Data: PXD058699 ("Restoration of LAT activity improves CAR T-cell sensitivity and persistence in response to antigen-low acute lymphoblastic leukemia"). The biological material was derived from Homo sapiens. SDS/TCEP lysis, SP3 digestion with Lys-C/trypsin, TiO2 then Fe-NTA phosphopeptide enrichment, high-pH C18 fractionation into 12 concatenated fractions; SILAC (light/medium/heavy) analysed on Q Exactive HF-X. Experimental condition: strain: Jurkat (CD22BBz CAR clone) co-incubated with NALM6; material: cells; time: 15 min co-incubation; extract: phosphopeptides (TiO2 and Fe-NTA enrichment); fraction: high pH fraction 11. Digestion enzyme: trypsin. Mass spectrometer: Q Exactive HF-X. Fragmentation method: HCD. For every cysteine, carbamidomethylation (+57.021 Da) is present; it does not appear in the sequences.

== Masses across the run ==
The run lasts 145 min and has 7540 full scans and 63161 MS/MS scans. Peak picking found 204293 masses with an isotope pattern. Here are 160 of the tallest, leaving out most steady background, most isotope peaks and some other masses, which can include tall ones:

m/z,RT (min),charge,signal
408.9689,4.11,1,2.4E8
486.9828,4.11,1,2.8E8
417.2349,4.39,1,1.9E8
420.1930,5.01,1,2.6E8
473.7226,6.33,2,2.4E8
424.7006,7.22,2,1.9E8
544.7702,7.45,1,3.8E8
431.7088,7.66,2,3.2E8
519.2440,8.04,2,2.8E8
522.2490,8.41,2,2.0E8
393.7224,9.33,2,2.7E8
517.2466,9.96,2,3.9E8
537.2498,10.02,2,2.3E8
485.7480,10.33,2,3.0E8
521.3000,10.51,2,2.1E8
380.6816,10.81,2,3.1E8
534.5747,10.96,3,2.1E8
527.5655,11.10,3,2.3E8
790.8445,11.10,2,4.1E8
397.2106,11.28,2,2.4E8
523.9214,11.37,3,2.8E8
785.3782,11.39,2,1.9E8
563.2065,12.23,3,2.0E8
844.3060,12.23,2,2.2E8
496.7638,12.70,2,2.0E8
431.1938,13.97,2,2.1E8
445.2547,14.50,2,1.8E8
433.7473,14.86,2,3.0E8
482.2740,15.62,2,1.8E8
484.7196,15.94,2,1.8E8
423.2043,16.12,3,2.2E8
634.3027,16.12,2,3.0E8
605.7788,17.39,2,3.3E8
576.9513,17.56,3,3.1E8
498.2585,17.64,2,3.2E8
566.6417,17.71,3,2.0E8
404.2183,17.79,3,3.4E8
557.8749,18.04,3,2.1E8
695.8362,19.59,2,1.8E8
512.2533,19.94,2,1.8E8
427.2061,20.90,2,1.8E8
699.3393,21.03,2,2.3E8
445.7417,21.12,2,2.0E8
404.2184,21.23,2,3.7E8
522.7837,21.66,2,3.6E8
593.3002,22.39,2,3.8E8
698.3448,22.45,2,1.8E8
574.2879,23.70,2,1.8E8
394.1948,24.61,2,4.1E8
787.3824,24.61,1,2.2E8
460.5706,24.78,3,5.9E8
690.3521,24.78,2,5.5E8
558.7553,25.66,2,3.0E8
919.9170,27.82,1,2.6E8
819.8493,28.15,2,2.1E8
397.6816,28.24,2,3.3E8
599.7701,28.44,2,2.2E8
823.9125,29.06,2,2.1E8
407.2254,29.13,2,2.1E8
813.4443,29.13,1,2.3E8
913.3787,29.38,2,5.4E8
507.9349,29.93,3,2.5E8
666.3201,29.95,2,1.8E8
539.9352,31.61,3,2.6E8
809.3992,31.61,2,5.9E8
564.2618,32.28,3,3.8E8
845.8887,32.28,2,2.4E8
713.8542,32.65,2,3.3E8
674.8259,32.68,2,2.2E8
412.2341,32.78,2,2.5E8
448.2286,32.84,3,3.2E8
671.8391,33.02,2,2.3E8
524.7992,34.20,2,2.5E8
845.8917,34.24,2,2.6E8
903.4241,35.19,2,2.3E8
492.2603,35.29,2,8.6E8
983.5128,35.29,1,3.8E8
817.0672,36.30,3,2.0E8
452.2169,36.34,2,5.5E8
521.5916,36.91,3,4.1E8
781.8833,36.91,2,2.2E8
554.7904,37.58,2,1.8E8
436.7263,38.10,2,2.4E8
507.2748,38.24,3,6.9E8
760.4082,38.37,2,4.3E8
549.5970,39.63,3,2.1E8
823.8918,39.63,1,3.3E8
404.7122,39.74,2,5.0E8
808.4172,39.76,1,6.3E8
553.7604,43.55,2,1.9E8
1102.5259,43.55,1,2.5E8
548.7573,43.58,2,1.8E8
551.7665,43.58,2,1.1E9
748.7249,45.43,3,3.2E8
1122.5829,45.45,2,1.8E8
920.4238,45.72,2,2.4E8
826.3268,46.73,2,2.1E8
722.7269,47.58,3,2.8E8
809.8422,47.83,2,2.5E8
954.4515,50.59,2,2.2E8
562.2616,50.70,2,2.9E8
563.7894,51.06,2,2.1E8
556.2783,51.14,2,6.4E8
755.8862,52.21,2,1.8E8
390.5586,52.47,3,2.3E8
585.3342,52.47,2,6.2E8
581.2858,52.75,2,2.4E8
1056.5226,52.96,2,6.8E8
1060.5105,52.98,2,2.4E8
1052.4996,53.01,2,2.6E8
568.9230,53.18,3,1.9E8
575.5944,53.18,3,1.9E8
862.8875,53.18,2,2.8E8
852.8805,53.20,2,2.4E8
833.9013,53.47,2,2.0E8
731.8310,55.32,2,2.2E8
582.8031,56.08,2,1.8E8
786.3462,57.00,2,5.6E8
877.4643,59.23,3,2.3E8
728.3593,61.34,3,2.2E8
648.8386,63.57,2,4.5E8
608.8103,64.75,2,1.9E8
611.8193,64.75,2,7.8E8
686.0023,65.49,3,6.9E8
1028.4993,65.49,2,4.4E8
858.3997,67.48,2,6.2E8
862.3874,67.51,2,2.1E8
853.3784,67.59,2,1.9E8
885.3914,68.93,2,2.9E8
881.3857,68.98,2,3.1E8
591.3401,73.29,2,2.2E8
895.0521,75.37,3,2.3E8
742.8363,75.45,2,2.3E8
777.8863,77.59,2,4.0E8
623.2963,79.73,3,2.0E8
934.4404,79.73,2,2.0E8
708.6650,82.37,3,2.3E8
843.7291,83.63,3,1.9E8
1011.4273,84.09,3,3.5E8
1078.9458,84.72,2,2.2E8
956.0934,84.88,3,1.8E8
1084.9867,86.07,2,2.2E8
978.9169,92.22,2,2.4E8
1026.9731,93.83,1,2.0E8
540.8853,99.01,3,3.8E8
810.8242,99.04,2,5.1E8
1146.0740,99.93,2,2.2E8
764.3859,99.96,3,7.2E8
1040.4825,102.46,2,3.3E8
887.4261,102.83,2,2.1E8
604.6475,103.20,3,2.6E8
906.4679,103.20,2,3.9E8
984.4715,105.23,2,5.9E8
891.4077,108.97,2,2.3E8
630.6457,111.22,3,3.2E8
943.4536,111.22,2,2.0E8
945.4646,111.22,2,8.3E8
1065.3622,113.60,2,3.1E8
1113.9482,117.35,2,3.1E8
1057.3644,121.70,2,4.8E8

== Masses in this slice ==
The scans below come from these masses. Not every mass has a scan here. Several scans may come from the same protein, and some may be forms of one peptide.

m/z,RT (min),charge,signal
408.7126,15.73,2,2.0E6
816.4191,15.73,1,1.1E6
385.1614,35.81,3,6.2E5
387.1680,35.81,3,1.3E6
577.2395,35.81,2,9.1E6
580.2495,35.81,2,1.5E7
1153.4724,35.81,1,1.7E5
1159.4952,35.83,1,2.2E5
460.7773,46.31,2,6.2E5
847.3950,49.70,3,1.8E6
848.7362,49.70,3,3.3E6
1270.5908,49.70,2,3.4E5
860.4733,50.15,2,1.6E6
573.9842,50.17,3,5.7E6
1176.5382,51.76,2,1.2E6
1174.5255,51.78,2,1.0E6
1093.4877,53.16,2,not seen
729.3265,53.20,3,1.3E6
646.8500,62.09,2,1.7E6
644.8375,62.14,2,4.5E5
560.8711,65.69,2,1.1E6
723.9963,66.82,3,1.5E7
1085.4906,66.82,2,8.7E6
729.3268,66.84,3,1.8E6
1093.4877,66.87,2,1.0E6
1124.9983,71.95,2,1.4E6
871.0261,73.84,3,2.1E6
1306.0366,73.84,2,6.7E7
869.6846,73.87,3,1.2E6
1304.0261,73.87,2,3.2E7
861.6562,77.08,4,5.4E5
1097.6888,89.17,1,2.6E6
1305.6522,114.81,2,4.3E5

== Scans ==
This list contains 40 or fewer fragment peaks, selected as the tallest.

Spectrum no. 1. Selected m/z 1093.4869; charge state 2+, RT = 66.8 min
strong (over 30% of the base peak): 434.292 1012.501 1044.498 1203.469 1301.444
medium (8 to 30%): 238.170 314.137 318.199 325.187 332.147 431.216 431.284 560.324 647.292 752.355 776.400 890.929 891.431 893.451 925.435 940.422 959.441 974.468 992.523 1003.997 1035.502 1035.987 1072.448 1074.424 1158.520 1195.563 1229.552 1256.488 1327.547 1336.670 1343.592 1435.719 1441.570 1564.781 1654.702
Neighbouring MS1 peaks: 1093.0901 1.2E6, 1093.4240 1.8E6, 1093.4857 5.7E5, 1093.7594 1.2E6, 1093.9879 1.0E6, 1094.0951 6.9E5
Putative peptide: AVS[Phospho]M[Oxidation]HEVNTEVTENDPVSK[Label:2H(4)]
Confidence: fairly high, 90%
From: Sodium/calcium exchanger 1 (SLC8A1, P32418)
Interpreted peaks:
- y2, 238.170
- y4, 434.292
- y8, 893.451
- y9, 992.523
- y12, 1336.670
- y13, 1435.719
- y14, 1564.781
- y17-H3PO4²⁺, 959.441
- b15-H3PO4, 1654.702
- precursor-H3PO4²⁺, 1044.498
- TEVT internal, 431.216

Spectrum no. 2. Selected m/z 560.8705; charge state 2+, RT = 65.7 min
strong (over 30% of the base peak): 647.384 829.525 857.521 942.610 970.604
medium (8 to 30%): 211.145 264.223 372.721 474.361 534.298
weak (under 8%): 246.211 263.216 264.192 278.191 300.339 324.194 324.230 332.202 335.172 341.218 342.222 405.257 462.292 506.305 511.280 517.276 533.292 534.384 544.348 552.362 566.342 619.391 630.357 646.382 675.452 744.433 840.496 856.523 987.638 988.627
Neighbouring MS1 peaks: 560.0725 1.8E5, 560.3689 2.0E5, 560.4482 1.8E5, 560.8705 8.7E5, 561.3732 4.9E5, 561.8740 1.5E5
Putative peptide: R[Label:13C(6)]LEEIPLIK[Label:2H(4)]
Confidence: high, 99%
From: Eukaryotic translation initiation factor 3 subunit A (EIF3A, Q14152)
Interpreted peaks:
- y2, 264.223
- y4, 474.361
- b3, 405.257
- b4, 534.298
- b5, 647.384
- b5²⁺, 324.194
- b6, 744.433
- b6²⁺, 372.721
- b7, 857.521
- b8, 970.604
- y2-H2O, 246.211
- b4-NH3, 517.276
- b5-NH3, 630.357
- b7-NH3, 840.496
- a4, 506.305
- a5, 619.391
- a7, 829.525
- a8, 942.610
- precursor-NH3²⁺, 552.362
- IP internal, 211.145
- IPL internal, 324.230

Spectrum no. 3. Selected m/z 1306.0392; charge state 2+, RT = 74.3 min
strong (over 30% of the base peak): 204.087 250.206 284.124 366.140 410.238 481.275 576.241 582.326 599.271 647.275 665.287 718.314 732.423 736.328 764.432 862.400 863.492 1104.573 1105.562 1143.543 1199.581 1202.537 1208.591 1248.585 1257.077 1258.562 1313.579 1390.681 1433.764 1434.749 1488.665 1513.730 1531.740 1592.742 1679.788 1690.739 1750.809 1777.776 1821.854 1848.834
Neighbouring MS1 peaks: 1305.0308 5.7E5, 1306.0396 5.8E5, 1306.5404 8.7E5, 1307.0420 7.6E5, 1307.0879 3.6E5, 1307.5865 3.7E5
Putative peptide: GGSYTQAASSDSAQGS[Phospho]DVS[Phospho]LTACK[Label:2H(4)]V
Confidence: fairly high, 85%
From: HLA class I histocompatibility antigen, A alpha chain (HLA-A, P04439)
Interpreted peaks:
- y2, 250.206
- y3, 410.238
- y4, 481.275
- y5, 582.326
- y7, 862.400
- b7, 665.287
- b8, 736.328
- y7-H3PO4, 764.432
- y8-H3PO4, 863.492
- y11-H3PO4, 1202.537
- y14-H3PO4, 1488.665
- y16-H3PO4, 1690.739
- y17-H3PO4, 1777.776
- b6-H2O, 576.241
- b7-H2O, 647.275
- b8-H2O, 718.314

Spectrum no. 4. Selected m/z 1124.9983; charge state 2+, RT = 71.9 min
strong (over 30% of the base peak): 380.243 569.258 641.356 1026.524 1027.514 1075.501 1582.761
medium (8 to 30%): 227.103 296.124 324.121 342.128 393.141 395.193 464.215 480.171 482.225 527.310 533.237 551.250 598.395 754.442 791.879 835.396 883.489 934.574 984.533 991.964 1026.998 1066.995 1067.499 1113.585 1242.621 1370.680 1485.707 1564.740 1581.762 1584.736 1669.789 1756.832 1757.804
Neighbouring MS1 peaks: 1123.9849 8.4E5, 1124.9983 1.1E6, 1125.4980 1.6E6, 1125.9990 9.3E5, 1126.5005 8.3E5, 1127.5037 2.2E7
Putative peptide: VS[Phospho]PESSPDQEETEINFTQK[Label:2H(4)]
Confidence: high, 99%
From: E3 ubiquitin-protein ligase RNF168 (RNF168, Q8IYW5)
Interpreted peaks:
- y3, 380.243
- y4, 527.310
- y5, 641.356
- y6, 754.442
- y7, 883.489
- y8, 984.533
- y9, 1113.585
- y10, 1242.621
- y11, 1370.680
- y12, 1485.707
- y13, 1582.761
- y13²⁺, 791.879
- y14, 1669.789
- y14²⁺, 835.396
- y15, 1756.832
- y17²⁺, 991.964
- y13-H2O, 1564.740
- b4-H3PO4, 395.193
- b5-H3PO4, 482.225
- b6-H3PO4, 569.258
- PE internal, 227.103

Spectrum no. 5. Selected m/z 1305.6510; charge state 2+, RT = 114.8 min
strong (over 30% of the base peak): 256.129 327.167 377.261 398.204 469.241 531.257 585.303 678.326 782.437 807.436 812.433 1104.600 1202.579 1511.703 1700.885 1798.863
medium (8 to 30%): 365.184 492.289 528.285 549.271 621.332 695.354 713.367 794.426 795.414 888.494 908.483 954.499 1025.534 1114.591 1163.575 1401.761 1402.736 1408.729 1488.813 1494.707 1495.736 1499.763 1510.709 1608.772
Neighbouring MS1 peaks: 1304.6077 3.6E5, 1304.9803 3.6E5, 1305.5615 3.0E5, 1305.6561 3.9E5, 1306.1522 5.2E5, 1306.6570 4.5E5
Putative peptide: QVGPPSFVPDSPSIPVGS[Phospho]PNFSSVK[Label:2H(4)]
Confidence: fairly high, 85%
From: Histone-lysine N-methyltransferase 2C (KMT2C, Q8NEZ4)
Interpreted peaks:
- y7, 782.437
- y11, 1202.579
- y14, 1499.763
- y17, 1798.863
- y22²⁺, 1163.575
- b7, 713.367
- b8, 812.433
- b14, 1408.729
- y9-H3PO4, 908.483
- y11-H3PO4, 1104.600
- y14-H3PO4, 1401.761
- y15-H3PO4, 1488.813
- y17-H3PO4, 1700.885
- y22-H3PO4²⁺, 1114.591
- b4-NH3, 365.184
- b6-NH3, 549.271
- b7-H2O, 695.354
- b8-H2O, 794.426
- b8-NH3, 795.414
- PPSFV internal, 528.285

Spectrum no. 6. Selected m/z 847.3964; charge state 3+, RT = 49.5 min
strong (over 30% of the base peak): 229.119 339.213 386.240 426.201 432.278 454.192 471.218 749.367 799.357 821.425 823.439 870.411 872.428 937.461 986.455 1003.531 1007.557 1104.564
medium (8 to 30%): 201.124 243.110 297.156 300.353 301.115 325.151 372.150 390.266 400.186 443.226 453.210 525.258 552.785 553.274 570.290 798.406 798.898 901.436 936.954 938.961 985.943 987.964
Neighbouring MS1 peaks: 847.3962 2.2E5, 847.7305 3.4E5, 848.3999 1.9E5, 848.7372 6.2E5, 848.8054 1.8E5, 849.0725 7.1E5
Putative peptide: VEGNAVACPVSSAQS[Phospho]PPHSAGAPAAK
Confidence: medium, 75%
Not ruled out: VEGNAVACPVSS[Phospho]AQSPPHSAGAPAAK (very low, 5%); VEGNAVACPVS[Phospho]SAQSPPHSAGAPAAK (very low, 5%)
Same sequence; the site is what is uncertain.
From: Histone-lysine N-methyltransferase 2C (KMT2C, Q8NEZ4)
Interpreted peaks for the leading candidate:
- y4, 386.240
- y11, 1003.531
- y18²⁺, 870.411
- y20²⁺, 985.943
- b2, 229.119
- b4, 400.186
- b5, 471.218
- b6, 570.290
- y18-H3PO4²⁺, 821.425
- y19-H3PO4²⁺, 901.436
- y20-H3PO4²⁺, 936.954
- b5-H2O, 453.210
- b5-NH3, 454.192
- a2, 201.124
- a5, 443.226
- GNA internal, 243.110
- AGAP internal, 297.156
- EGN internal, 301.115
- EGNA internal, 372.150
- y20-H3PO4²⁺ 13C, 937.461

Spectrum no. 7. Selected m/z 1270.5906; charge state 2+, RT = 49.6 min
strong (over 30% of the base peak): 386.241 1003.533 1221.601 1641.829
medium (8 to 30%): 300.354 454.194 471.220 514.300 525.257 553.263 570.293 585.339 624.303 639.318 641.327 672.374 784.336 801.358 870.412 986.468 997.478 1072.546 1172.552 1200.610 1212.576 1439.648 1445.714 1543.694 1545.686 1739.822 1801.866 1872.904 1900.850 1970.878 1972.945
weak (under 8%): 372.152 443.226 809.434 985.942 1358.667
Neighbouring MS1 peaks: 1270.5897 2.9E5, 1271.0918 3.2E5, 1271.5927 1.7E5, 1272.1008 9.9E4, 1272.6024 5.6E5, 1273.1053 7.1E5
Putative peptide: VEGNAVACPVSSAQS[Phospho]PPHSAGAPAAK
Confidence: high, 98%
From: Histone-lysine N-methyltransferase 2C (KMT2C, Q8NEZ4)
Interpreted peaks:
- y4, 386.241
- y6, 514.300
- y7, 585.339
- y8, 672.374
- y9, 809.434
- y11, 1003.533
- y16, 1543.694
- y18, 1739.822
- y18²⁺, 870.412
- y20, 1970.878
- y20²⁺, 985.942
- b5, 471.220
- b6, 570.293
- b7, 641.327
- b8, 801.358
- b10, 997.478
- y12-H3PO4, 1072.546
- y13-H3PO4, 1200.610
- y16-H3PO4, 1445.714
- y18-H3PO4, 1641.829
- y19-H3PO4, 1801.866
- y20-H3PO4, 1872.904
- b5-NH3, 454.194
- b6-NH3, 553.263
- b7-NH3, 624.303
- b8-NH3, 784.336
- b15-H3PO4, 1439.648
- a5, 443.226
- precursor-H3PO4²⁺, 1221.601
- EGNA internal, 372.152

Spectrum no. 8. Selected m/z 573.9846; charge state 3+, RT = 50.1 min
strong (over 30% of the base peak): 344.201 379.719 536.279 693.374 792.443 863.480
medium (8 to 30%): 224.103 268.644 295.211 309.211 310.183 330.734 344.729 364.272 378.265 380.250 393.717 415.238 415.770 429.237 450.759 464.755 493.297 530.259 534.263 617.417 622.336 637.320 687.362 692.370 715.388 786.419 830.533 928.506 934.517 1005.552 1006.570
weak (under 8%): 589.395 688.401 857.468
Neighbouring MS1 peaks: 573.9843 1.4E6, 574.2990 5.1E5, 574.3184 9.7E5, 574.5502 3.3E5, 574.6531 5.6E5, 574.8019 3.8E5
Putative peptide: R[Label:13C(6)]K[Label:2H(4)]S[Phospho]PGVAAAVAEDGGLK[Label:2H(4)]
Confidence: high, 99%
From: DCN1-like protein 5 (DCUN1D5, Q9BTE7)
Interpreted peaks:
- y4, 378.265
- y5, 493.297
- y6, 622.336
- y7, 693.374
- y8, 792.443
- y9, 863.480
- y10, 934.517
- y11, 1005.552
- b6, 715.388
- b7²⁺, 393.717
- b8, 857.468
- b8²⁺, 429.237
- b9, 928.506
- b9²⁺, 464.755
- b3-H3PO4, 364.272
- b6-H3PO4, 617.417
- b6-H3PO4²⁺, 309.211
- b7-H3PO4²⁺, 344.729
- b8-H3PO4²⁺, 380.250
- b9-H3PO4, 830.533
- b9-H3PO4²⁺, 415.770

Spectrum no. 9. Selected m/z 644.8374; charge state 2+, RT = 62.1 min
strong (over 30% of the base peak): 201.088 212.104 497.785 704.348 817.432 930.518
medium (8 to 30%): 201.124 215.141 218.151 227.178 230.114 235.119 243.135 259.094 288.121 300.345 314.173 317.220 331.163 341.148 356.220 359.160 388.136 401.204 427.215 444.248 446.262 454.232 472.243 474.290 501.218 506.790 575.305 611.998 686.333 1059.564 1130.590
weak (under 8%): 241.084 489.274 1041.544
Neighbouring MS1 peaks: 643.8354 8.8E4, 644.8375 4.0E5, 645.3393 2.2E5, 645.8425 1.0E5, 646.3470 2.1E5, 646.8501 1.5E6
Putative peptide: ASAELIEEEVAK
Confidence: high, 99%
From: Histidine--tRNA ligase, cytoplasmic (HARS1, P12081)
Interpreted peaks:
- y2, 218.151
- y3, 317.220
- y4, 446.262
- y5, 575.305
- y6, 704.348
- y7, 817.432
- y8, 930.518
- y9, 1059.564
- y10, 1130.590
- b3, 230.114
- b4, 359.160
- b5, 472.243
- y2-NH3, 201.124
- y6-H2O, 686.333
- y9-H2O, 1041.544
- b3-H2O, 212.104
- b4-H2O, 341.148
- b5-H2O, 454.232
- a4, 331.163
- a5, 444.248
- AE internal, 201.088
- EL-CO internal, 215.141
- LI internal, 227.178
- EE-H2O internal, 241.084
- EL internal, 243.135
- EE internal, 259.094
- SAE internal, 288.121
- AEL internal, 314.173
- ELI internal, 356.220
- EEE internal, 388.136
- SAEL internal, 401.204
- IEEE internal, 501.218

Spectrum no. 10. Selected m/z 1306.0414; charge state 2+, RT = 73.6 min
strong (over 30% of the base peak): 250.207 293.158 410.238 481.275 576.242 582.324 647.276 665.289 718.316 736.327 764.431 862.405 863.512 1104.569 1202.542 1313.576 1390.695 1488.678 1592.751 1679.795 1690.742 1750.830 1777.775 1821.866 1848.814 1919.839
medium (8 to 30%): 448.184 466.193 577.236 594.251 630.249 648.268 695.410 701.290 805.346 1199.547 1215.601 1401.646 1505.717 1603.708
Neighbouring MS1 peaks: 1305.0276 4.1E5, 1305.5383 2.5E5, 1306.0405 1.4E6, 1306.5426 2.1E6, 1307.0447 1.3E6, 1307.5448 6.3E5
Same precursor as scan 3. Recurring here: scan 3's b7, b8, y2, y3, y4, y5 and y7.
Putative peptide: GGSYTQAASSDSAQGS[Phospho]DVS[Phospho]LTACK[Label:2H(4)]V
Confidence: high, 99%
From: HLA class I histocompatibility antigen, A alpha chain (HLA-A, P04439)
Interpreted peaks:
- y2, 250.207
- y3, 410.238
- y4, 481.275
- y5, 582.324
- y6, 695.410
- y7, 862.405
- b5, 466.193
- b6, 594.251
- b7, 665.289
- b8, 736.327
- y7-H3PO4, 764.431
- y11-H3PO4, 1202.542
- y13-H3PO4, 1401.646
- y14-H3PO4, 1488.678
- y15-H3PO4, 1603.708
- y16-H3PO4, 1690.742
- y17-H3PO4, 1777.775
- y18-H3PO4, 1848.814
- y19-H3PO4, 1919.839
- b5-H2O, 448.184
- b6-H2O, 576.242
- b7-H2O, 647.276
- b7-NH3, 648.268
- b8-H2O, 718.316
- b9-H2O, 805.346
- CK[Label:2H(4)] internal, 293.158

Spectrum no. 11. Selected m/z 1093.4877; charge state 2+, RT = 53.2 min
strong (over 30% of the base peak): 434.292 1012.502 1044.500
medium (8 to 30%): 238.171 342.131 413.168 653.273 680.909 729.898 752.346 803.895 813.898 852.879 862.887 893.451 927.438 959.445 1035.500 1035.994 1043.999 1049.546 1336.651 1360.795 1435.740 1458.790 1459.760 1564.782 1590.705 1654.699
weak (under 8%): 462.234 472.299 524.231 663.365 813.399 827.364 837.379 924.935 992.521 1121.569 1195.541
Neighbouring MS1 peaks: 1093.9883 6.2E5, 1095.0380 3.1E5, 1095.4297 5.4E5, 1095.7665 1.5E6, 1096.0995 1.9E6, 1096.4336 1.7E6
The same precursor as scan 1, but 14 min earlier. Shared peaks include scan 1's y2, y4, y8, y9, y12, y13 and y14.
Putative peptide: AVS[Phospho]M[Oxidation]HEVNTEVTENDPVSK[Label:2H(4)]
Confidence: high, 99%
From: Sodium/calcium exchanger 1 (SLC8A1, P32418)
Interpreted peaks:
- y2, 238.171
- y4, 434.292
- y6, 663.365
- y8, 893.451
- y9, 992.521
- y10, 1121.569
- y12, 1336.651
- y13, 1435.740
- y14, 1564.782
- y16²⁺, 924.935
- y17-H3PO4²⁺, 959.445
- b5-H3PO4, 524.231
- b6-H3PO4, 653.273
- b7-H3PO4, 752.346
- b11-H3PO4, 1195.541
- b15-H3PO4, 1654.699
- precursor-H3PO4²⁺, 1044.500

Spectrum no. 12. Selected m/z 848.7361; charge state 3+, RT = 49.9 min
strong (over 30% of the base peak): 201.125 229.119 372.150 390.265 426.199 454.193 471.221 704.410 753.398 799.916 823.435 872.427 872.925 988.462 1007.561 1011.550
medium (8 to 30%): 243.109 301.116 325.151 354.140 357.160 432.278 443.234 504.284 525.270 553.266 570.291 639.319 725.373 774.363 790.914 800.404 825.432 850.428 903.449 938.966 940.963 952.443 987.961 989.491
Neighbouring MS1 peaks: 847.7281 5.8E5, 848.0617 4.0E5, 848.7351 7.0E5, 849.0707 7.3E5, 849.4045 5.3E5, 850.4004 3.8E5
Relative to scan 7, the neutral mass is about 4.02 Da heavier. Recurring here: scan 7's b5 and b6. Shifted by that mass, divided by the ion's charge: scan 7's y4 to 390.265, y11 to 1007.561, y18²⁺ to 872.427, y20²⁺ to 987.961.
Putative peptide: VEGNAVACPVSSAQS[Phospho]PPHSAGAPAAK[Label:2H(4)]
Confidence: medium, 65%
Not ruled out: VEGNAVACPVS[Phospho]SAQSPPHSAGAPAAK[Label:2H(4)] (very low, 10%); VEGNAVACPVSS[Phospho]AQSPPHSAGAPAAK[Label:2H(4)] (very low, 10%)
Same sequence; the site is what is uncertain.
From: Histone-lysine N-methyltransferase 2C (KMT2C, Q8NEZ4)
Interpreted peaks for the leading candidate:
- y4, 390.265
- y11, 1007.561
- y11²⁺, 504.284
- y16²⁺, 774.363
- y18²⁺, 872.427
- y19²⁺, 952.443
- y20²⁺, 987.961
- b2, 229.119
- b5, 471.221
- b6, 570.291
- y16-H3PO4²⁺, 725.373
- y18-H3PO4²⁺, 823.435
- y19-H3PO4²⁺, 903.449
- y20-H3PO4²⁺, 938.966
- b5-NH3, 454.193
- b6-NH3, 553.266
- a2, 201.125
- GNA internal, 243.109
- EGN internal, 301.116
- CPV internal, 357.160
- EGNA internal, 372.150
- y18²⁺ 13C, 872.925
- y20²⁺ 13C, 988.462

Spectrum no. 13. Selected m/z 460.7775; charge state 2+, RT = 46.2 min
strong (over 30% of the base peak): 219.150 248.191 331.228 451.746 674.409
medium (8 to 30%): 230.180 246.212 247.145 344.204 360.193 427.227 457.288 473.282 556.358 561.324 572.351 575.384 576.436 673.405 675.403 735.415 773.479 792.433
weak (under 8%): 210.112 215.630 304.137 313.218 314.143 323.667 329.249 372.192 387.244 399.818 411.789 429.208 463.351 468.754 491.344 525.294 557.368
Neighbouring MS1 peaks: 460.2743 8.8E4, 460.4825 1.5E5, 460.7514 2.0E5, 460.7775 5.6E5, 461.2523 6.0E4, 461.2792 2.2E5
Putative peptide: FVLK[Label:2H(4)]T[Phospho]PK[Label:2H(4)]
Confidence: high, 99%
From: Histidine--tRNA ligase, cytoplasmic (HARS1, P12081)
Interpreted peaks:
- y2, 248.191
- y3, 429.208
- y4, 561.324
- y5, 674.409
- y6, 773.479
- y6²⁺, 387.244
- b2, 247.145
- y2-H2O, 230.180
- y3-H3PO4, 331.228
- y4-H3PO4, 463.351
- y5-H3PO4, 576.436
- b5-H3PO4, 575.384
- a2, 219.150
- precursor-H3PO4²⁺, 411.789
- LK[Label:2H(4)] internal, 246.212
- K[Label:2H(4)]T[Phospho] internal, 314.143
- LK[Label:2H(4)]T[Phospho] internal, 427.227

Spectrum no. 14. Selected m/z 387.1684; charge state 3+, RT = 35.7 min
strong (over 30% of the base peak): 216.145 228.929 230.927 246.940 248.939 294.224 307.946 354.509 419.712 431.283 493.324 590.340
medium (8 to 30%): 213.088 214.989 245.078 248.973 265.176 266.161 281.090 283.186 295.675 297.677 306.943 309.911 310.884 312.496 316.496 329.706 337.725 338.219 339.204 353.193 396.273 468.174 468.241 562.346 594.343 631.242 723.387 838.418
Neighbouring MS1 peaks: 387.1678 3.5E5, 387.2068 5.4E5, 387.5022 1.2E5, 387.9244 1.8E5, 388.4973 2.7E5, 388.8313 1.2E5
Putative peptide: GS[Phospho]PDEYHLR[Label:13C(6)]
Confidence: high, 99%
From: E3 ubiquitin-protein ligase RNF168 (RNF168, Q8IYW5)
Interpreted peaks:
- y2, 294.224
- y3, 431.283
- y3²⁺, 216.145
- y4, 594.343
- y4²⁺, 297.677
- y5, 723.387
- y6, 838.418
- y6²⁺, 419.712
- y7²⁺, 468.241
- y7³⁺, 312.496
- y5-H2O²⁺, 353.193
- b5-H3PO4, 468.174
- b6-H3PO4, 631.242
- precursor-H3PO4³⁺, 354.509

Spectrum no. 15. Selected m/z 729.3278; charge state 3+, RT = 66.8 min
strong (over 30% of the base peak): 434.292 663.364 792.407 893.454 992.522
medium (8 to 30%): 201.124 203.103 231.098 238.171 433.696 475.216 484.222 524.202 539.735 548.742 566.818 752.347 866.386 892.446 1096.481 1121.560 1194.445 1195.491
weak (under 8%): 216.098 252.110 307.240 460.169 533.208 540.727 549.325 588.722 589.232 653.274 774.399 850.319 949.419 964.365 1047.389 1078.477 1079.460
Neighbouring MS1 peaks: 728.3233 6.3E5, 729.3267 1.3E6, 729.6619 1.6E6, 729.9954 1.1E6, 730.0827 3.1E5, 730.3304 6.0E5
The same neutral mass as scan 11, at another charge, but 14 min later. The peaks in common include that scan's y2, y4, y6, y8, y9 and y10.
Putative peptide: AVS[Phospho]M[Oxidation]HEVNTEVTENDPVSK[Label:2H(4)]
Confidence: high, 99%
From: Sodium/calcium exchanger 1 (SLC8A1, P32418)
Interpreted peaks:
- y2, 238.171
- y4, 434.292
- y6, 663.364
- y7, 792.407
- y8, 893.454
- y9, 992.522
- y10, 1121.560
- b7, 850.319
- b8, 964.365
- b9²⁺, 533.208
- b10, 1194.445
- y7-H2O, 774.399
- b6-H3PO4, 653.274
- b7-H3PO4, 752.347
- b8-H3PO4, 866.386
- b8-H3PO4²⁺, 433.696
- b9-H2O, 1047.389
- b9-H3PO4²⁺, 484.222
- b9-H2O²⁺, 524.202
- b10-H3PO4, 1096.481
- b10-H3PO4²⁺, 548.742
- b10-H2O²⁺, 588.722
- VT internal, 201.124
- TE-CO internal, 203.103
- NT internal, 216.098
- TE internal, 231.098
- TEND internal, 460.169

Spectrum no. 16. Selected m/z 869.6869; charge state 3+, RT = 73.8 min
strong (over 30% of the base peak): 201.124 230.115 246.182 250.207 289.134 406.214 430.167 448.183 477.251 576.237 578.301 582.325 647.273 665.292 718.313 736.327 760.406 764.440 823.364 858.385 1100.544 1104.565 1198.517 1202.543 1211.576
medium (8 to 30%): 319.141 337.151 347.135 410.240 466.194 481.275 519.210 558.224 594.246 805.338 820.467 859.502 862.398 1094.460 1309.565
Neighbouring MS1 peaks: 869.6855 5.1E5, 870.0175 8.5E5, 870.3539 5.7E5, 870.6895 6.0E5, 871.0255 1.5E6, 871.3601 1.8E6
Relative to scan 3, this peptide measures about 4.02 Da lighter. The peaks in common include that scan's b7 and b8. Shifted by that mass: that scan's y2 to 246.182, y3 to 406.214, y4 to 477.251, y5 to 578.301, y7 to 858.385.
Putative peptide: GGSYTQAASSDSAQGS[Phospho]DVS[Phospho]LTACKV
Confidence: fairly high, 85%
From: HLA class I histocompatibility antigen, A alpha chain (HLA-A, P04439)
Interpreted peaks:
- y2, 246.182
- y3, 406.214
- y4, 477.251
- y5, 578.301
- y7, 858.385
- b5, 466.194
- b6, 594.246
- b7, 665.292
- b8, 736.327
- b9, 823.364
- y7-H3PO4, 760.406
- y11-H3PO4, 1198.517
- b4-H2O, 347.135
- b5-H2O, 448.183
- b6-H2O, 576.237
- b7-H2O, 647.273
- b8-H2O, 718.313
- TQ internal, 230.115
- CK internal, 289.134

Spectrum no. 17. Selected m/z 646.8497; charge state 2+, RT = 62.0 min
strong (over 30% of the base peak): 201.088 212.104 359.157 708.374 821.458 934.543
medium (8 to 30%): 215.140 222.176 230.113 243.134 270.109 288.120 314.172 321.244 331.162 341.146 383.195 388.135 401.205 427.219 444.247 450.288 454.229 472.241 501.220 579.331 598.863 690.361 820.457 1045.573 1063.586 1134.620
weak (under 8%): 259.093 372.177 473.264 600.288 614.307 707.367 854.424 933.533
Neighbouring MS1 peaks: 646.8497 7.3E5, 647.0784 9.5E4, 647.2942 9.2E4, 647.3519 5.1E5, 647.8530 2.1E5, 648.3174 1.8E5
Against scan 9, this peptide measures about 4.02 Da heavier. Recurring here: scan 9's b3, b4 and b5. Shifted by that mass: scan 9's y2 to 222.176, y3 to 321.244, y4 to 450.288, y5 to 579.331, y6 to 708.374.
Putative peptide: ASAELIEEEVAK[Label:2H(4)]
Confidence: high, 99%
From: Histidine--tRNA ligase, cytoplasmic (HARS1, P12081)
Interpreted peaks:
- y2, 222.176
- y3, 321.244
- y4, 450.288
- y5, 579.331
- y6, 708.374
- y7, 821.458
- y8, 934.543
- y9, 1063.586
- y10, 1134.620
- b3, 230.113
- b4, 359.157
- b5, 472.241
- y6-H2O, 690.361
- y9-H2O, 1045.573
- b3-H2O, 212.104
- b4-H2O, 341.146
- b5-H2O, 454.229
- a4, 331.162
- a5, 444.247
- AE internal, 201.088
- EL-CO internal, 215.140
- EL internal, 243.134
- EE internal, 259.093
- SAE-H2O internal, 270.109
- SAE internal, 288.120
- AEL internal, 314.172
- IEE internal, 372.177
- EEE internal, 388.135
- SAEL internal, 401.205
- IEEE internal, 501.220

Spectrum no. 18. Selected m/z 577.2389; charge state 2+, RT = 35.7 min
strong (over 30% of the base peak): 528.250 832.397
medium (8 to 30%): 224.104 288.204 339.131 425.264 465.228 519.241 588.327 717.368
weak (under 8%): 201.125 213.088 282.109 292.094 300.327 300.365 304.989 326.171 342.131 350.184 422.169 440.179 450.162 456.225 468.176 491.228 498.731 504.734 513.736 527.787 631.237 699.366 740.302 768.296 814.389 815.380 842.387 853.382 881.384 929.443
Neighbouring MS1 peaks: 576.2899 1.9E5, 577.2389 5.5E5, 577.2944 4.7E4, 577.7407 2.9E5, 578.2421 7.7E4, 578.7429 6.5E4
Against scan 14, this peptide measures about 6.02 Da lighter. Moved by the same mass: that scan's y2 to 288.204, y3 to 425.264, y4 to 588.327, y5 to 717.368, y6 to 832.397.
Putative peptide: GS[Phospho]PDEYHLR
Confidence: high, 99%
From: E3 ubiquitin-protein ligase RNF168 (RNF168, Q8IYW5)
Interpreted peaks:
- y2, 288.204
- y3, 425.264
- y4, 588.327
- y5, 717.368
- y6, 832.397
- y7, 929.443
- y7²⁺, 465.228
- y5-H2O, 699.366
- y5-H2O²⁺, 350.184
- y6-H2O, 814.389
- y7-H2O²⁺, 456.225
- b3-H3PO4, 224.104
- b4-H3PO4, 339.131
- b5-H3PO4, 468.176
- b6-H3PO4, 631.237
- b7-H3PO4, 768.296
- b8-H3PO4, 881.384
- precursor-H3PO4²⁺, 528.250
- PD internal, 213.088
- PDE internal, 342.131

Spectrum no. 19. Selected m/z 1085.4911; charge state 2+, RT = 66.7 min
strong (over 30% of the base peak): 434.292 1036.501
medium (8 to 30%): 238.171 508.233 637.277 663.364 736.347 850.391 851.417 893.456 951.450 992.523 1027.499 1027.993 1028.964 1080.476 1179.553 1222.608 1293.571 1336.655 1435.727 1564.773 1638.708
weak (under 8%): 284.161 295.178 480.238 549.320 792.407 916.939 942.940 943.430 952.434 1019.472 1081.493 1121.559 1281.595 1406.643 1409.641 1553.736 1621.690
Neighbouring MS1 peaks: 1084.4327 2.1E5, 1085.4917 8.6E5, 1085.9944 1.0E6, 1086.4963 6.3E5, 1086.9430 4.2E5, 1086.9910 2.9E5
Against scan 1, this peptide measures about 15.99 Da lighter. The peaks in common include scan 1's y2, y4, y8, y9, y12, y13 and y14.
Putative peptide: AVS[Phospho]MHEVNTEVTENDPVSK[Label:2H(4)]
Confidence: high, 99%
From: Sodium/calcium exchanger 1 (SLC8A1, P32418)
Interpreted peaks:
- y2, 238.171
- y4, 434.292
- y5, 549.320
- y6, 663.364
- y7, 792.407
- y8, 893.456
- y9, 992.523
- y10, 1121.559
- y11, 1222.608
- y12, 1336.655
- y13, 1435.727
- y14, 1564.773
- y15²⁺, 851.417
- y16²⁺, 916.939
- b5-H3PO4, 508.233
- b6-H3PO4, 637.277
- b7-H3PO4, 736.347
- b8-H3PO4, 850.391
- b10-H3PO4, 1080.476
- b11-H3PO4, 1179.553
- b13-H3PO4, 1409.641
- b15-H3PO4, 1638.708
- precursor-H3PO4²⁺, 1036.501
- PVS internal, 284.161

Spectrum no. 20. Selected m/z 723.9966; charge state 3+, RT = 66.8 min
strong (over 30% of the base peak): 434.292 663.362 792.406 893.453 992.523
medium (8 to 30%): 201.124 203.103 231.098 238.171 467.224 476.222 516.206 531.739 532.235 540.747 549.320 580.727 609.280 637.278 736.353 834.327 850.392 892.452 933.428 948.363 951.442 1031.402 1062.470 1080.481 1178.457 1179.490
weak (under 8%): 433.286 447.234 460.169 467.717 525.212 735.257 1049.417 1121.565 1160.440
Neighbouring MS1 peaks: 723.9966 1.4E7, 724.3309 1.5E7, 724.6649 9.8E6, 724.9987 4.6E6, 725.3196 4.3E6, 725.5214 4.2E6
Same neutral mass as scan 19, at another charge and at about the same time. The peaks in common include scan 19's y2, y4, y5, y6, y7, y8, y9 and y10.
Putative peptide: AVS[Phospho]MHEVNTEVTENDPVSK[Label:2H(4)]
Confidence: high, 99%
From: Sodium/calcium exchanger 1 (SLC8A1, P32418)
Interpreted peaks:
- y2, 238.171
- y4, 434.292
- y5, 549.320
- y6, 663.362
- y7, 792.406
- y8, 893.453
- y8²⁺, 447.234
- y9, 992.523
- y10, 1121.565
- b6, 735.257
- b7, 834.327
- b8, 948.363
- b9, 1049.417
- b9²⁺, 525.212
- b10, 1178.457
- b6-H3PO4, 637.278
- b7-H3PO4, 736.353
- b8-H3PO4, 850.392
- b9-H3PO4, 951.442
- b9-H2O, 1031.402
- b9-H3PO4²⁺, 476.222
- b9-H2O²⁺, 516.206
- b10-H3PO4, 1080.481
- b10-H2O, 1160.440
- b10-H3PO4²⁺, 540.747
- b10-H2O²⁺, 580.727
- VT internal, 201.124
- TE-CO internal, 203.103
- TE internal, 231.098
- TEND internal, 460.169

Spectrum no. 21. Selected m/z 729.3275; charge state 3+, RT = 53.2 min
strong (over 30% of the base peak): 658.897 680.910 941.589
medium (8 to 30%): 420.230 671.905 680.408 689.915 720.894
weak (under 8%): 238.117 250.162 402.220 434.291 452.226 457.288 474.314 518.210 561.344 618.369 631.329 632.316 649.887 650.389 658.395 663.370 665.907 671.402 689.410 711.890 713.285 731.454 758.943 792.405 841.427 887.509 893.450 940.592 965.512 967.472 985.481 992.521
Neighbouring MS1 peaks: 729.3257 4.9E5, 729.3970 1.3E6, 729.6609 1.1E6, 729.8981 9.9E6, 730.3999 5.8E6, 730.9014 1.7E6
Putative peptide: AVSM[Oxidation]HEVNT[Phospho]EVTENDPVSK[Label:2H(4)]
Confidence: low, 45%
Not ruled out: AVS[Phospho]M[Oxidation]HEVNTEVTENDPVSK[Label:2H(4)] (low, 40%)
Same sequence; the site is what is uncertain.
From: Sodium/calcium exchanger 1 (SLC8A1, P32418)
Interpreted peaks for the leading candidate:
- y4, 434.291
- y7, 792.405
- y8, 893.450
- y9, 992.521

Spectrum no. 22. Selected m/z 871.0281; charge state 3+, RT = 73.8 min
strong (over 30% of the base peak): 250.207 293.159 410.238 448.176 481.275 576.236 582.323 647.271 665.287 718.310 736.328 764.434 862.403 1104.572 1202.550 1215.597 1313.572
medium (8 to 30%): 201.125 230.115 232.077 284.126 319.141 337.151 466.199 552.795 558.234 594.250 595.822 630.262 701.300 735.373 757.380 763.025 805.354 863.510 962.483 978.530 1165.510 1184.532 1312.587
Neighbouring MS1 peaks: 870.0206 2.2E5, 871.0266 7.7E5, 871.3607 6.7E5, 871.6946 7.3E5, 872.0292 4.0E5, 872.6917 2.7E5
The same neutral mass as scan 3, in a different charge state. Recurring here: that scan's b7, b8, y2, y3, y4, y5 and y7.
Putative peptide: GGSYTQAASSDSAQGS[Phospho]DVS[Phospho]LTACK[Label:2H(4)]V
Confidence: fairly high, 90%
From: HLA class I histocompatibility antigen, A alpha chain (HLA-A, P04439)
Interpreted peaks:
- y2, 250.207
- y3, 410.238
- y4, 481.275
- y5, 582.323
- y7, 862.403
- b6, 594.250
- b7, 665.287
- b8, 736.328
- y7-H3PO4, 764.434
- y9-H3PO4, 978.530
- y11-H3PO4, 1202.550
- b8-H2O, 718.310
- b9-H2O, 805.354
- TQ internal, 230.115
- AC internal, 232.077
- CK[Label:2H(4)] internal, 293.159

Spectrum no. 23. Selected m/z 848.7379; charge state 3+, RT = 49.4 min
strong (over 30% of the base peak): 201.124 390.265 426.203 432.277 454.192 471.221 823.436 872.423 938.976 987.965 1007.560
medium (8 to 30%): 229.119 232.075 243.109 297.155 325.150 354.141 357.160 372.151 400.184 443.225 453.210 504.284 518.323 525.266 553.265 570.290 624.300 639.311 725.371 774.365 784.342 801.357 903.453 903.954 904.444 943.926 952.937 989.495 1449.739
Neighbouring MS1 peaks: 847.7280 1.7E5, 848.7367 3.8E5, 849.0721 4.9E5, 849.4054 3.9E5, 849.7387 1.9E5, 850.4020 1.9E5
Relative to scan 7, the neutral mass is about 4.03 Da heavier. Recurring here: that scan's b5, b6 and b8. Moved by the same mass, divided by the ion's charge: that scan's y4 to 390.265, y6 to 518.323, y11 to 1007.560, y18²⁺ to 872.423, y20²⁺ to 987.965.
Putative peptide: VEGNAVACPVSSAQS[Phospho]PPHSAGAPAAK[Label:2H(4)]
Confidence: medium, 70%
Not ruled out: VEGNAVACPVSS[Phospho]AQSPPHSAGAPAAK[Label:2H(4)] (very low, 10%); VEGNAVACPVS[Phospho]SAQSPPHSAGAPAAK[Label:2H(4)] (very low, 10%)
Same sequence; the site is what is uncertain.
From: Histone-lysine N-methyltransferase 2C (KMT2C, Q8NEZ4)
Interpreted peaks for the leading candidate:
- y4, 390.265
- y6, 518.323
- y11, 1007.560
- y11²⁺, 504.284
- y16²⁺, 774.365
- y18²⁺, 872.423
- y20²⁺, 987.965
- b2, 229.119
- b4, 400.184
- b5, 471.221
- b6, 570.290
- b8, 801.357
- y16-H3PO4, 1449.739
- y16-H3PO4²⁺, 725.371
- y18-H3PO4²⁺, 823.436
- y19-H3PO4²⁺, 903.453
- y19-NH3²⁺, 943.926
- y20-H3PO4²⁺, 938.976
- b5-H2O, 453.210
- b5-NH3, 454.192
- b6-NH3, 553.265
- b7-NH3, 624.300
- a2, 201.124
- a5, 443.225
- AC internal, 232.075
- GNA internal, 243.109
- AGAP internal, 297.155
- CPV internal, 357.160
- EGNA internal, 372.151
- y19-H3PO4²⁺ 13C, 903.954

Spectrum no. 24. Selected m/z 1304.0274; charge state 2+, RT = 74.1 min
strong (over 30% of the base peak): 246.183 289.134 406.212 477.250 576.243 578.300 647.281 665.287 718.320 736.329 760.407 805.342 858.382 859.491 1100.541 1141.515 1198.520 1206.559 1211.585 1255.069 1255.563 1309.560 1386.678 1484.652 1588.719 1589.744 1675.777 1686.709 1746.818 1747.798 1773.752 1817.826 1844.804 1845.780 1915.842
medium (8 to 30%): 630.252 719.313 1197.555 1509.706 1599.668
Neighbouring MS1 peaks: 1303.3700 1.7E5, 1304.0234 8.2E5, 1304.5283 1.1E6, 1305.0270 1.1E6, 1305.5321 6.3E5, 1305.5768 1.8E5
The same neutral mass as scan 16, in a different charge state and at about the same time. Shared peaks include scan 16's b7, b8, y2, y3, y4, y5 and y7.
Putative peptide: GGSYTQAASSDSAQGS[Phospho]DVS[Phospho]LTACKV
Confidence: fairly high, 95%
From: HLA class I histocompatibility antigen, A alpha chain (HLA-A, P04439)
Interpreted peaks:
- y2, 246.183
- y3, 406.212
- y4, 477.250
- y5, 578.300
- y7, 858.382
- b7, 665.287
- b8, 736.329
- y7-H3PO4, 760.407
- y11-H3PO4, 1198.520
- y14-H3PO4, 1484.652
- y15-H3PO4, 1599.668
- y16-H3PO4, 1686.709
- y17-H3PO4, 1773.752
- b6-H2O, 576.243
- b7-H2O, 647.281
- b8-H2O, 718.320
- CK internal, 289.134

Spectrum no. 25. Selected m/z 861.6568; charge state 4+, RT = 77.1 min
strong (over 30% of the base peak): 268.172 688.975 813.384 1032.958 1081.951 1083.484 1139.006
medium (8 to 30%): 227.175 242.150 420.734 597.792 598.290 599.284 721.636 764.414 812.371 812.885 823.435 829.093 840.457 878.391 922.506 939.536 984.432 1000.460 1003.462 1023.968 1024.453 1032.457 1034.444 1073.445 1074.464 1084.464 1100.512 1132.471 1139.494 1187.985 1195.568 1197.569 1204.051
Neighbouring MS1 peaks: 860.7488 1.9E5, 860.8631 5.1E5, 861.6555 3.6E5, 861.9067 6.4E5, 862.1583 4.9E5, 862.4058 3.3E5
Putative peptide: IINQNSVAVLQTPPDIQS[Phospho]EHSR[Label:13C(6)]DGEMDDSR[Label:13C(6)]
Confidence: low, 60%
Not ruled out: IINQNSVAVLQTPPDIQSEHS[Phospho]R[Label:13C(6)]DGEMDDSR[Label:13C(6)] (very low, 25%)
Same sequence; the site is what is uncertain.
From: Histone-lysine N-methyltransferase 2C (KMT2C, Q8NEZ4)
Interpreted peaks for the leading candidate:
- y2, 268.172
- y18²⁺, 1081.951
- y18³⁺, 721.636
- y19²⁺, 1132.471
- b2, 227.175
- b8, 840.457
- b9, 939.536
- y9-H2O, 1074.464
- y15-H3PO4²⁺, 878.391
- y17-H3PO4²⁺, 984.432
- y18-H3PO4²⁺, 1032.958
- y18-NH3²⁺, 1073.445
- y19-H3PO4²⁺, 1083.484
- y20-NH3²⁺, 1187.985
- y21-H3PO4²⁺, 1204.051
- b8-NH3, 823.435
- b9-NH3, 922.506
- LQ internal, 242.150

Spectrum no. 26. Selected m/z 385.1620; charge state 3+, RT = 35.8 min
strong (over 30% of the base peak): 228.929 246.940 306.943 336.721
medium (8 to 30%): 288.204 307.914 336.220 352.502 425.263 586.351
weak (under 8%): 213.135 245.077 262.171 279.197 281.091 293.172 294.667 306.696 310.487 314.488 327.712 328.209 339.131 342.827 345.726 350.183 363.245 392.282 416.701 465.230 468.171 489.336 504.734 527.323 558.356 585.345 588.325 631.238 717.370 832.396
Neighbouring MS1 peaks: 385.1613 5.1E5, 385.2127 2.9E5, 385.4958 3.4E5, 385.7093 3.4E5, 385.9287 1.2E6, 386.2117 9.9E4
Same neutral mass as scan 18, in a different charge state and at about the same time. Recurring here: scan 18's y2, y3, y4, y5, y6 and y7²⁺.
Putative peptide: GS[Phospho]PDEYHLR
Confidence: high, 99%
From: E3 ubiquitin-protein ligase RNF168 (RNF168, Q8IYW5)
Interpreted peaks:
- y2, 288.204
- y3, 425.263
- y3²⁺, 213.135
- y4, 588.325
- y4²⁺, 294.667
- y5, 717.370
- y6, 832.396
- y6²⁺, 416.701
- y7²⁺, 465.230
- y7³⁺, 310.487
- y5-H2O²⁺, 350.183
- b4-H3PO4, 339.131
- b5-H3PO4, 468.171
- b6-H3PO4, 631.238
- precursor-H3PO4³⁺, 352.502

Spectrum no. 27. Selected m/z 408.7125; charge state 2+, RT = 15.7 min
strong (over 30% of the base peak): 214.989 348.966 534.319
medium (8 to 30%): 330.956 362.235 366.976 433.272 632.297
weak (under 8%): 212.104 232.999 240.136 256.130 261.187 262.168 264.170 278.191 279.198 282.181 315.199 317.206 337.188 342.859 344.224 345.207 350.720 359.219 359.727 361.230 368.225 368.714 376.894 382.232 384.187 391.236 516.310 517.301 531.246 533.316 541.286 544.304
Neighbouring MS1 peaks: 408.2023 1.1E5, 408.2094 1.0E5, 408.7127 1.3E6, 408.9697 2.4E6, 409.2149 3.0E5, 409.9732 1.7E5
Putative peptide: LATAT[Phospho]GAK[Label:2H(4)]
Confidence: fairly high, 95%
From: WD repeat-containing protein 11 (WDR11, Q9BZH6)
Interpreted peaks:
- y3, 279.198
- y5, 531.246
- y6, 632.297
- y3-H2O, 261.187
- y3-NH3, 262.168
- y4-H3PO4, 362.235
- y5-H3PO4, 433.272
- y6-H3PO4, 534.319
- precursor-H3PO4²⁺, 359.727

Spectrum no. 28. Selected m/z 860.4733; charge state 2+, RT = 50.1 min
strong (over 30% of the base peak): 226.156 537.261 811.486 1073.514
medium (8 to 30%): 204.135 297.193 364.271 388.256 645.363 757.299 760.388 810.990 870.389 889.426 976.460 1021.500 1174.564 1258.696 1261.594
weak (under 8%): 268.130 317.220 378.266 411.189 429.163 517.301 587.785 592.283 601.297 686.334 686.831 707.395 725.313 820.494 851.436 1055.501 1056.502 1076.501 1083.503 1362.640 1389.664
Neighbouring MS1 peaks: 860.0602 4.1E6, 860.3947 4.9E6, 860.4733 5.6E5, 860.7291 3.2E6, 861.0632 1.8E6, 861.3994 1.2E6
Putative peptide: R[Label:13C(6)]K[Label:2H(4)]S[Phospho]PGVAAAVAEDGGLK[Label:2H(4)]
Confidence: low, 60%
From: DCN1-like protein 5 (DCUN1D5, Q9BTE7), if the peptide is right
Interpreted peaks:
- y4, 378.266
- y14, 1258.696
- b3-H3PO4, 364.271
- precursor-H3PO4²⁺, 811.486

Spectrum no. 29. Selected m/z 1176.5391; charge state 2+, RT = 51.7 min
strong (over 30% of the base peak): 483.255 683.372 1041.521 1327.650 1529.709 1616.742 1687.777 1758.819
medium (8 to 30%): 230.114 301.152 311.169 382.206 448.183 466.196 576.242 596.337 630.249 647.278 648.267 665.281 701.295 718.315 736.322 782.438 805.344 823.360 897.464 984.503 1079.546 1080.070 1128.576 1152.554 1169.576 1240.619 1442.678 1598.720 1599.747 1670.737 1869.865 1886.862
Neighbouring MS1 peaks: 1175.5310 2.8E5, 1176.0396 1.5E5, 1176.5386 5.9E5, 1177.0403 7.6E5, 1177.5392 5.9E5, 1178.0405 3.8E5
Against scan 16, this peptide measures about 254.98 Da lighter. Shared peaks include scan 16's b5, b8 and b9.
Putative peptide: GGSYTQAASSDSAQGSDVSLTACK[Label:2H(4)]
Confidence: high, 99%
From: HLA class I histocompatibility antigen, A alpha chain (HLA-A, P04439)
Interpreted peaks:
- y2, 311.169
- y3, 382.206
- y4, 483.255
- y5, 596.337
- y6, 683.372
- y7, 782.438
- y8, 897.464
- y9, 984.503
- y10, 1041.521
- y11, 1169.576
- y12, 1240.619
- y13, 1327.650
- y14, 1442.678
- y15, 1529.709
- y16, 1616.742
- y17, 1687.777
- y18, 1758.819
- y19, 1886.862
- b5, 466.196
- b8, 736.322
- b9, 823.360
- y11-NH3, 1152.554
- y16-H2O, 1598.720
- y17-NH3, 1670.737
- y19-NH3, 1869.865
- b5-H2O, 448.183
- b6-H2O, 576.242
- b7-H2O, 647.278
- b7-NH3, 648.267
- b8-H2O, 718.315
- b9-H2O, 805.344
- TQ internal, 230.114
- TQA internal, 301.152

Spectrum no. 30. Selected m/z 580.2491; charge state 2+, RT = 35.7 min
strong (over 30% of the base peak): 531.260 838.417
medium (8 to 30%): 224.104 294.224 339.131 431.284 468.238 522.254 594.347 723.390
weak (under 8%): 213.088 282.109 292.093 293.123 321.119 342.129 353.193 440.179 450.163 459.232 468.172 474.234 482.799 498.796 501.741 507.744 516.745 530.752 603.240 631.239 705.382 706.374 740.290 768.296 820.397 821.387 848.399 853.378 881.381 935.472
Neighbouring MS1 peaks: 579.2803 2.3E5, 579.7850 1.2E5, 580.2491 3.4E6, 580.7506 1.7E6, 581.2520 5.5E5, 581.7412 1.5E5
The same neutral mass as scan 14, at another charge and at about the same time. The peaks in common include scan 14's y2, y3, y4, y5, y6 and y7²⁺.
Putative peptide: GS[Phospho]PDEYHLR[Label:13C(6)]
Confidence: high, 99%
From: E3 ubiquitin-protein ligase RNF168 (RNF168, Q8IYW5)
Interpreted peaks:
- y2, 294.224
- y3, 431.284
- y4, 594.347
- y5, 723.390
- y6, 838.417
- y7, 935.472
- y7²⁺, 468.238
- y5-H2O, 705.382
- y5-H2O²⁺, 353.193
- y6-NH3, 821.387
- y7-H2O²⁺, 459.232
- b3-H3PO4, 224.104
- b4-H3PO4, 339.131
- b5-H3PO4, 468.172
- b6-H3PO4, 631.239
- b7-H3PO4, 768.296
- b8-H3PO4, 881.381
- precursor-H3PO4²⁺, 531.260
- PD internal, 213.088
- PDE internal, 342.129

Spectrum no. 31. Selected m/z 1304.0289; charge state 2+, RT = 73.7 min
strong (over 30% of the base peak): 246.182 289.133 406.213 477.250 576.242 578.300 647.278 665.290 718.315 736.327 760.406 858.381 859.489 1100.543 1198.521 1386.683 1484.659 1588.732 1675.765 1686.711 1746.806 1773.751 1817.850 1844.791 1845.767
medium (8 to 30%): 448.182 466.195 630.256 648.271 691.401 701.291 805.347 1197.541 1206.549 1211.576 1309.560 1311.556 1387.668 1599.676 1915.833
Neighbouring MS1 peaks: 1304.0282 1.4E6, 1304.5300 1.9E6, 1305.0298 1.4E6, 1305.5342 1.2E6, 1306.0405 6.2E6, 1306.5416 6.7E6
The same precursor as scan 24 and at about the same time. Recurring here: scan 24's b7, b8, y2, y3, y4, y5 and y7.
Putative peptide: GGSYTQAASSDSAQGS[Phospho]DVS[Phospho]LTACKV
Confidence: high, 98%
From: HLA class I histocompatibility antigen, A alpha chain (HLA-A, P04439)
Interpreted peaks:
- y2, 246.182
- y3, 406.213
- y4, 477.250
- y5, 578.300
- y7, 858.381
- b5, 466.195
- b7, 665.290
- b8, 736.327
- b14, 1311.556
- y7-H3PO4, 760.406
- y11-H3PO4, 1198.521
- y14-H3PO4, 1484.659
- y15-H3PO4, 1599.676
- y16-H3PO4, 1686.711
- y17-H3PO4, 1773.751
- y18-H3PO4, 1844.791
- b5-H2O, 448.182
- b6-H2O, 576.242
- b7-H2O, 647.278
- b8-H2O, 718.315
- b9-H2O, 805.347
- CK internal, 289.133

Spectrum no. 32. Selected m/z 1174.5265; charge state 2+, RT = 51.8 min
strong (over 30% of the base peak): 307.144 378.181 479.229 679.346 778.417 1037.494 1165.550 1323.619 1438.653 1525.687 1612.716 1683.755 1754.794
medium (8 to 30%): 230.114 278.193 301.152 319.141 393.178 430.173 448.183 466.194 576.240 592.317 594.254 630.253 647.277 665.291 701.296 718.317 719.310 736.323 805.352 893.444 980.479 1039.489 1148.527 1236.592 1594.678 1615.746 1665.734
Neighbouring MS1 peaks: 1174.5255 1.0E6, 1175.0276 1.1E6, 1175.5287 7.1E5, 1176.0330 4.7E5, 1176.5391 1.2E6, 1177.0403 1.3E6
Compared with scan 29, the neutral mass is about 4.03 Da lighter. The peaks in common include scan 29's b5 and b8. Moved by the same mass: that scan's y2 to 307.144, y3 to 378.181, y4 to 479.229, y5 to 592.317, y6 to 679.346.
Putative peptide: GGSYTQAASSDSAQGSDVSLTACK
Confidence: high, 99%
From: HLA class I histocompatibility antigen, A alpha chain (HLA-A, P04439)
Interpreted peaks:
- y2, 307.144
- y3, 378.181
- y4, 479.229
- y5, 592.317
- y6, 679.346
- y7, 778.417
- y8, 893.444
- y9, 980.479
- y10, 1037.494
- y11, 1165.550
- y12, 1236.592
- y13, 1323.619
- y14, 1438.653
- y15, 1525.687
- y16, 1612.716
- y17, 1683.755
- y18, 1754.794
- b5, 466.194
- b6, 594.254
- b7, 665.291
- b8, 736.323
- y11-NH3, 1148.527
- y17-H2O, 1665.734
- b5-H2O, 448.183
- b6-H2O, 576.240
- b7-H2O, 647.277
- b8-H2O, 718.317
- b9-H2O, 805.352
- TQ internal, 230.114
- TQA internal, 301.152
- YTQ internal, 393.178

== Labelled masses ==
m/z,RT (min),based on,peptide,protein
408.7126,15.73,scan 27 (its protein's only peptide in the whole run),LATAT[Phospho]GAK[Label:2H(4)],WDR11 (rests on one peptide)
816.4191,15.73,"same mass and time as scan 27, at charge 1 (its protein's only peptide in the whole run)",LATAT[Phospho]GAK[Label:2H(4)],WDR11 (rests on one peptide)
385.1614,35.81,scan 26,GS[Phospho]PDEYHLR,RNF168
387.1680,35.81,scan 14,GS[Phospho]PDEYHLR[Label:13C(6)],RNF168
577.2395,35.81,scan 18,GS[Phospho]PDEYHLR,RNF168
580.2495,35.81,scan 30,GS[Phospho]PDEYHLR[Label:13C(6)],RNF168
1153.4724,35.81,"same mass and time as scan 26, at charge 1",GS[Phospho]PDEYHLR,RNF168
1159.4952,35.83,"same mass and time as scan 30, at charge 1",GS[Phospho]PDEYHLR[Label:13C(6)],RNF168
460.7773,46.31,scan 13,FVLK[Label:2H(4)]T[Phospho]PK[Label:2H(4)],HARS1
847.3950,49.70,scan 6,VEGNAVACPVSSAQS[Phospho]PPHSAGAPAAK (site uncertain),KMT2C
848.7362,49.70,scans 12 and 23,VEGNAVACPVSSAQS[Phospho]PPHSAGAPAAK[Label:2H(4)] (site uncertain),KMT2C
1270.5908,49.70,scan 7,VEGNAVACPVSSAQS[Phospho]PPHSAGAPAAK,KMT2C
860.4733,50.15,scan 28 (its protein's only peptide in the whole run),R[Label:13C(6)]K[Label:2H(4)]S[Phospho]PGVAAAVAEDGGLK[Label:2H(4)] (uncertain),"DCUN1D5, if the peptide is right (rests on one peptide)"
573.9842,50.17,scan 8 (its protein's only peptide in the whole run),R[Label:13C(6)]K[Label:2H(4)]S[Phospho]PGVAAAVAEDGGLK[Label:2H(4)],DCUN1D5 (rests on one peptide)
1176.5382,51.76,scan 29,GGSYTQAASSDSAQGSDVSLTACK[Label:2H(4)],HLA-A
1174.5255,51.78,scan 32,GGSYTQAASSDSAQGSDVSLTACK,HLA-A
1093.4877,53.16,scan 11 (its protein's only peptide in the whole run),AVS[Phospho]M[Oxidation]HEVNTEVTENDPVSK[Label:2H(4)],SLC8A1 (rests on one peptide)
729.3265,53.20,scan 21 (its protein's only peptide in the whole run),AVSM[Oxidation]HEVNT[Phospho]EVTENDPVSK[Label:2H(4)] (site uncertain),SLC8A1 (rests on one peptide)
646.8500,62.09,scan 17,ASAELIEEEVAK[Label:2H(4)],HARS1
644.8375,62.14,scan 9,ASAELIEEEVAK,HARS1
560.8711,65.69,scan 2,R[Label:13C(6)]LEEIPLIK[Label:2H(4)],EIF3A
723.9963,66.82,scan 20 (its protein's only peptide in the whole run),AVS[Phospho]MHEVNTEVTENDPVSK[Label:2H(4)],SLC8A1 (rests on one peptide)
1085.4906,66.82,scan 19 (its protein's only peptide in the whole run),AVS[Phospho]MHEVNTEVTENDPVSK[Label:2H(4)],SLC8A1 (rests on one peptide)
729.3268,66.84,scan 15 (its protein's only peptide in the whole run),AVS[Phospho]M[Oxidation]HEVNTEVTENDPVSK[Label:2H(4)],SLC8A1 (rests on one peptide)
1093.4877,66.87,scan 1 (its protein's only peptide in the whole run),AVS[Phospho]M[Oxidation]HEVNTEVTENDPVSK[Label:2H(4)],SLC8A1 (rests on one peptide)
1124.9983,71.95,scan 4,VS[Phospho]PESSPDQEETEINFTQK[Label:2H(4)],RNF168
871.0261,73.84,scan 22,GGSYTQAASSDSAQGS[Phospho]DVS[Phospho]LTACK[Label:2H(4)]V,HLA-A
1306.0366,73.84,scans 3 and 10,GGSYTQAASSDSAQGS[Phospho]DVS[Phospho]LTACK[Label:2H(4)]V,HLA-A
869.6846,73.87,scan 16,GGSYTQAASSDSAQGS[Phospho]DVS[Phospho]LTACKV,HLA-A
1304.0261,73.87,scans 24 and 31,GGSYTQAASSDSAQGS[Phospho]DVS[Phospho]LTACKV,HLA-A
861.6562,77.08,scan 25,IINQNSVAVLQTPPDIQS[Phospho]EHSR[Label:13C(6)]DGEMDDSR[Label:13C(6)] (site uncertain),KMT2C
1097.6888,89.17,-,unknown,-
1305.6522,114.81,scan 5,QVGPPSFVPDSPSIPVGS[Phospho]PNFSSVK[Label:2H(4)],KMT2C

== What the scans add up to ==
- Scans 3, 10, 16, 22, 24, 29, 31 and 32: 2 peptides of HLA class I histocompatibility antigen, A alpha chain (HLA-A, P04439). These scans cover residues 341-365 of its 365 residues.
- Scans 4, 14, 18, 26 and 30: 2 peptides of E3 ubiquitin-protein ligase RNF168 (RNF168, Q8IYW5). These scans cover residues 410-428 and 469-477 of its 571 residues.
- Scans 5, 6, 7, 12, 23 and 25: 3 peptides of Histone-lysine N-methyltransferase 2C (KMT2C, Q8NEZ4). These scans cover residues 1208-1237, 3509-3533 and 3744-3769 of its 4911 residues.
- Scans 9, 13 and 17: 2 peptides of Histidine--tRNA ligase, cytoplasmic (HARS1, P12081). These scans cover residues 26-37 and 54-60 of its 509 residues.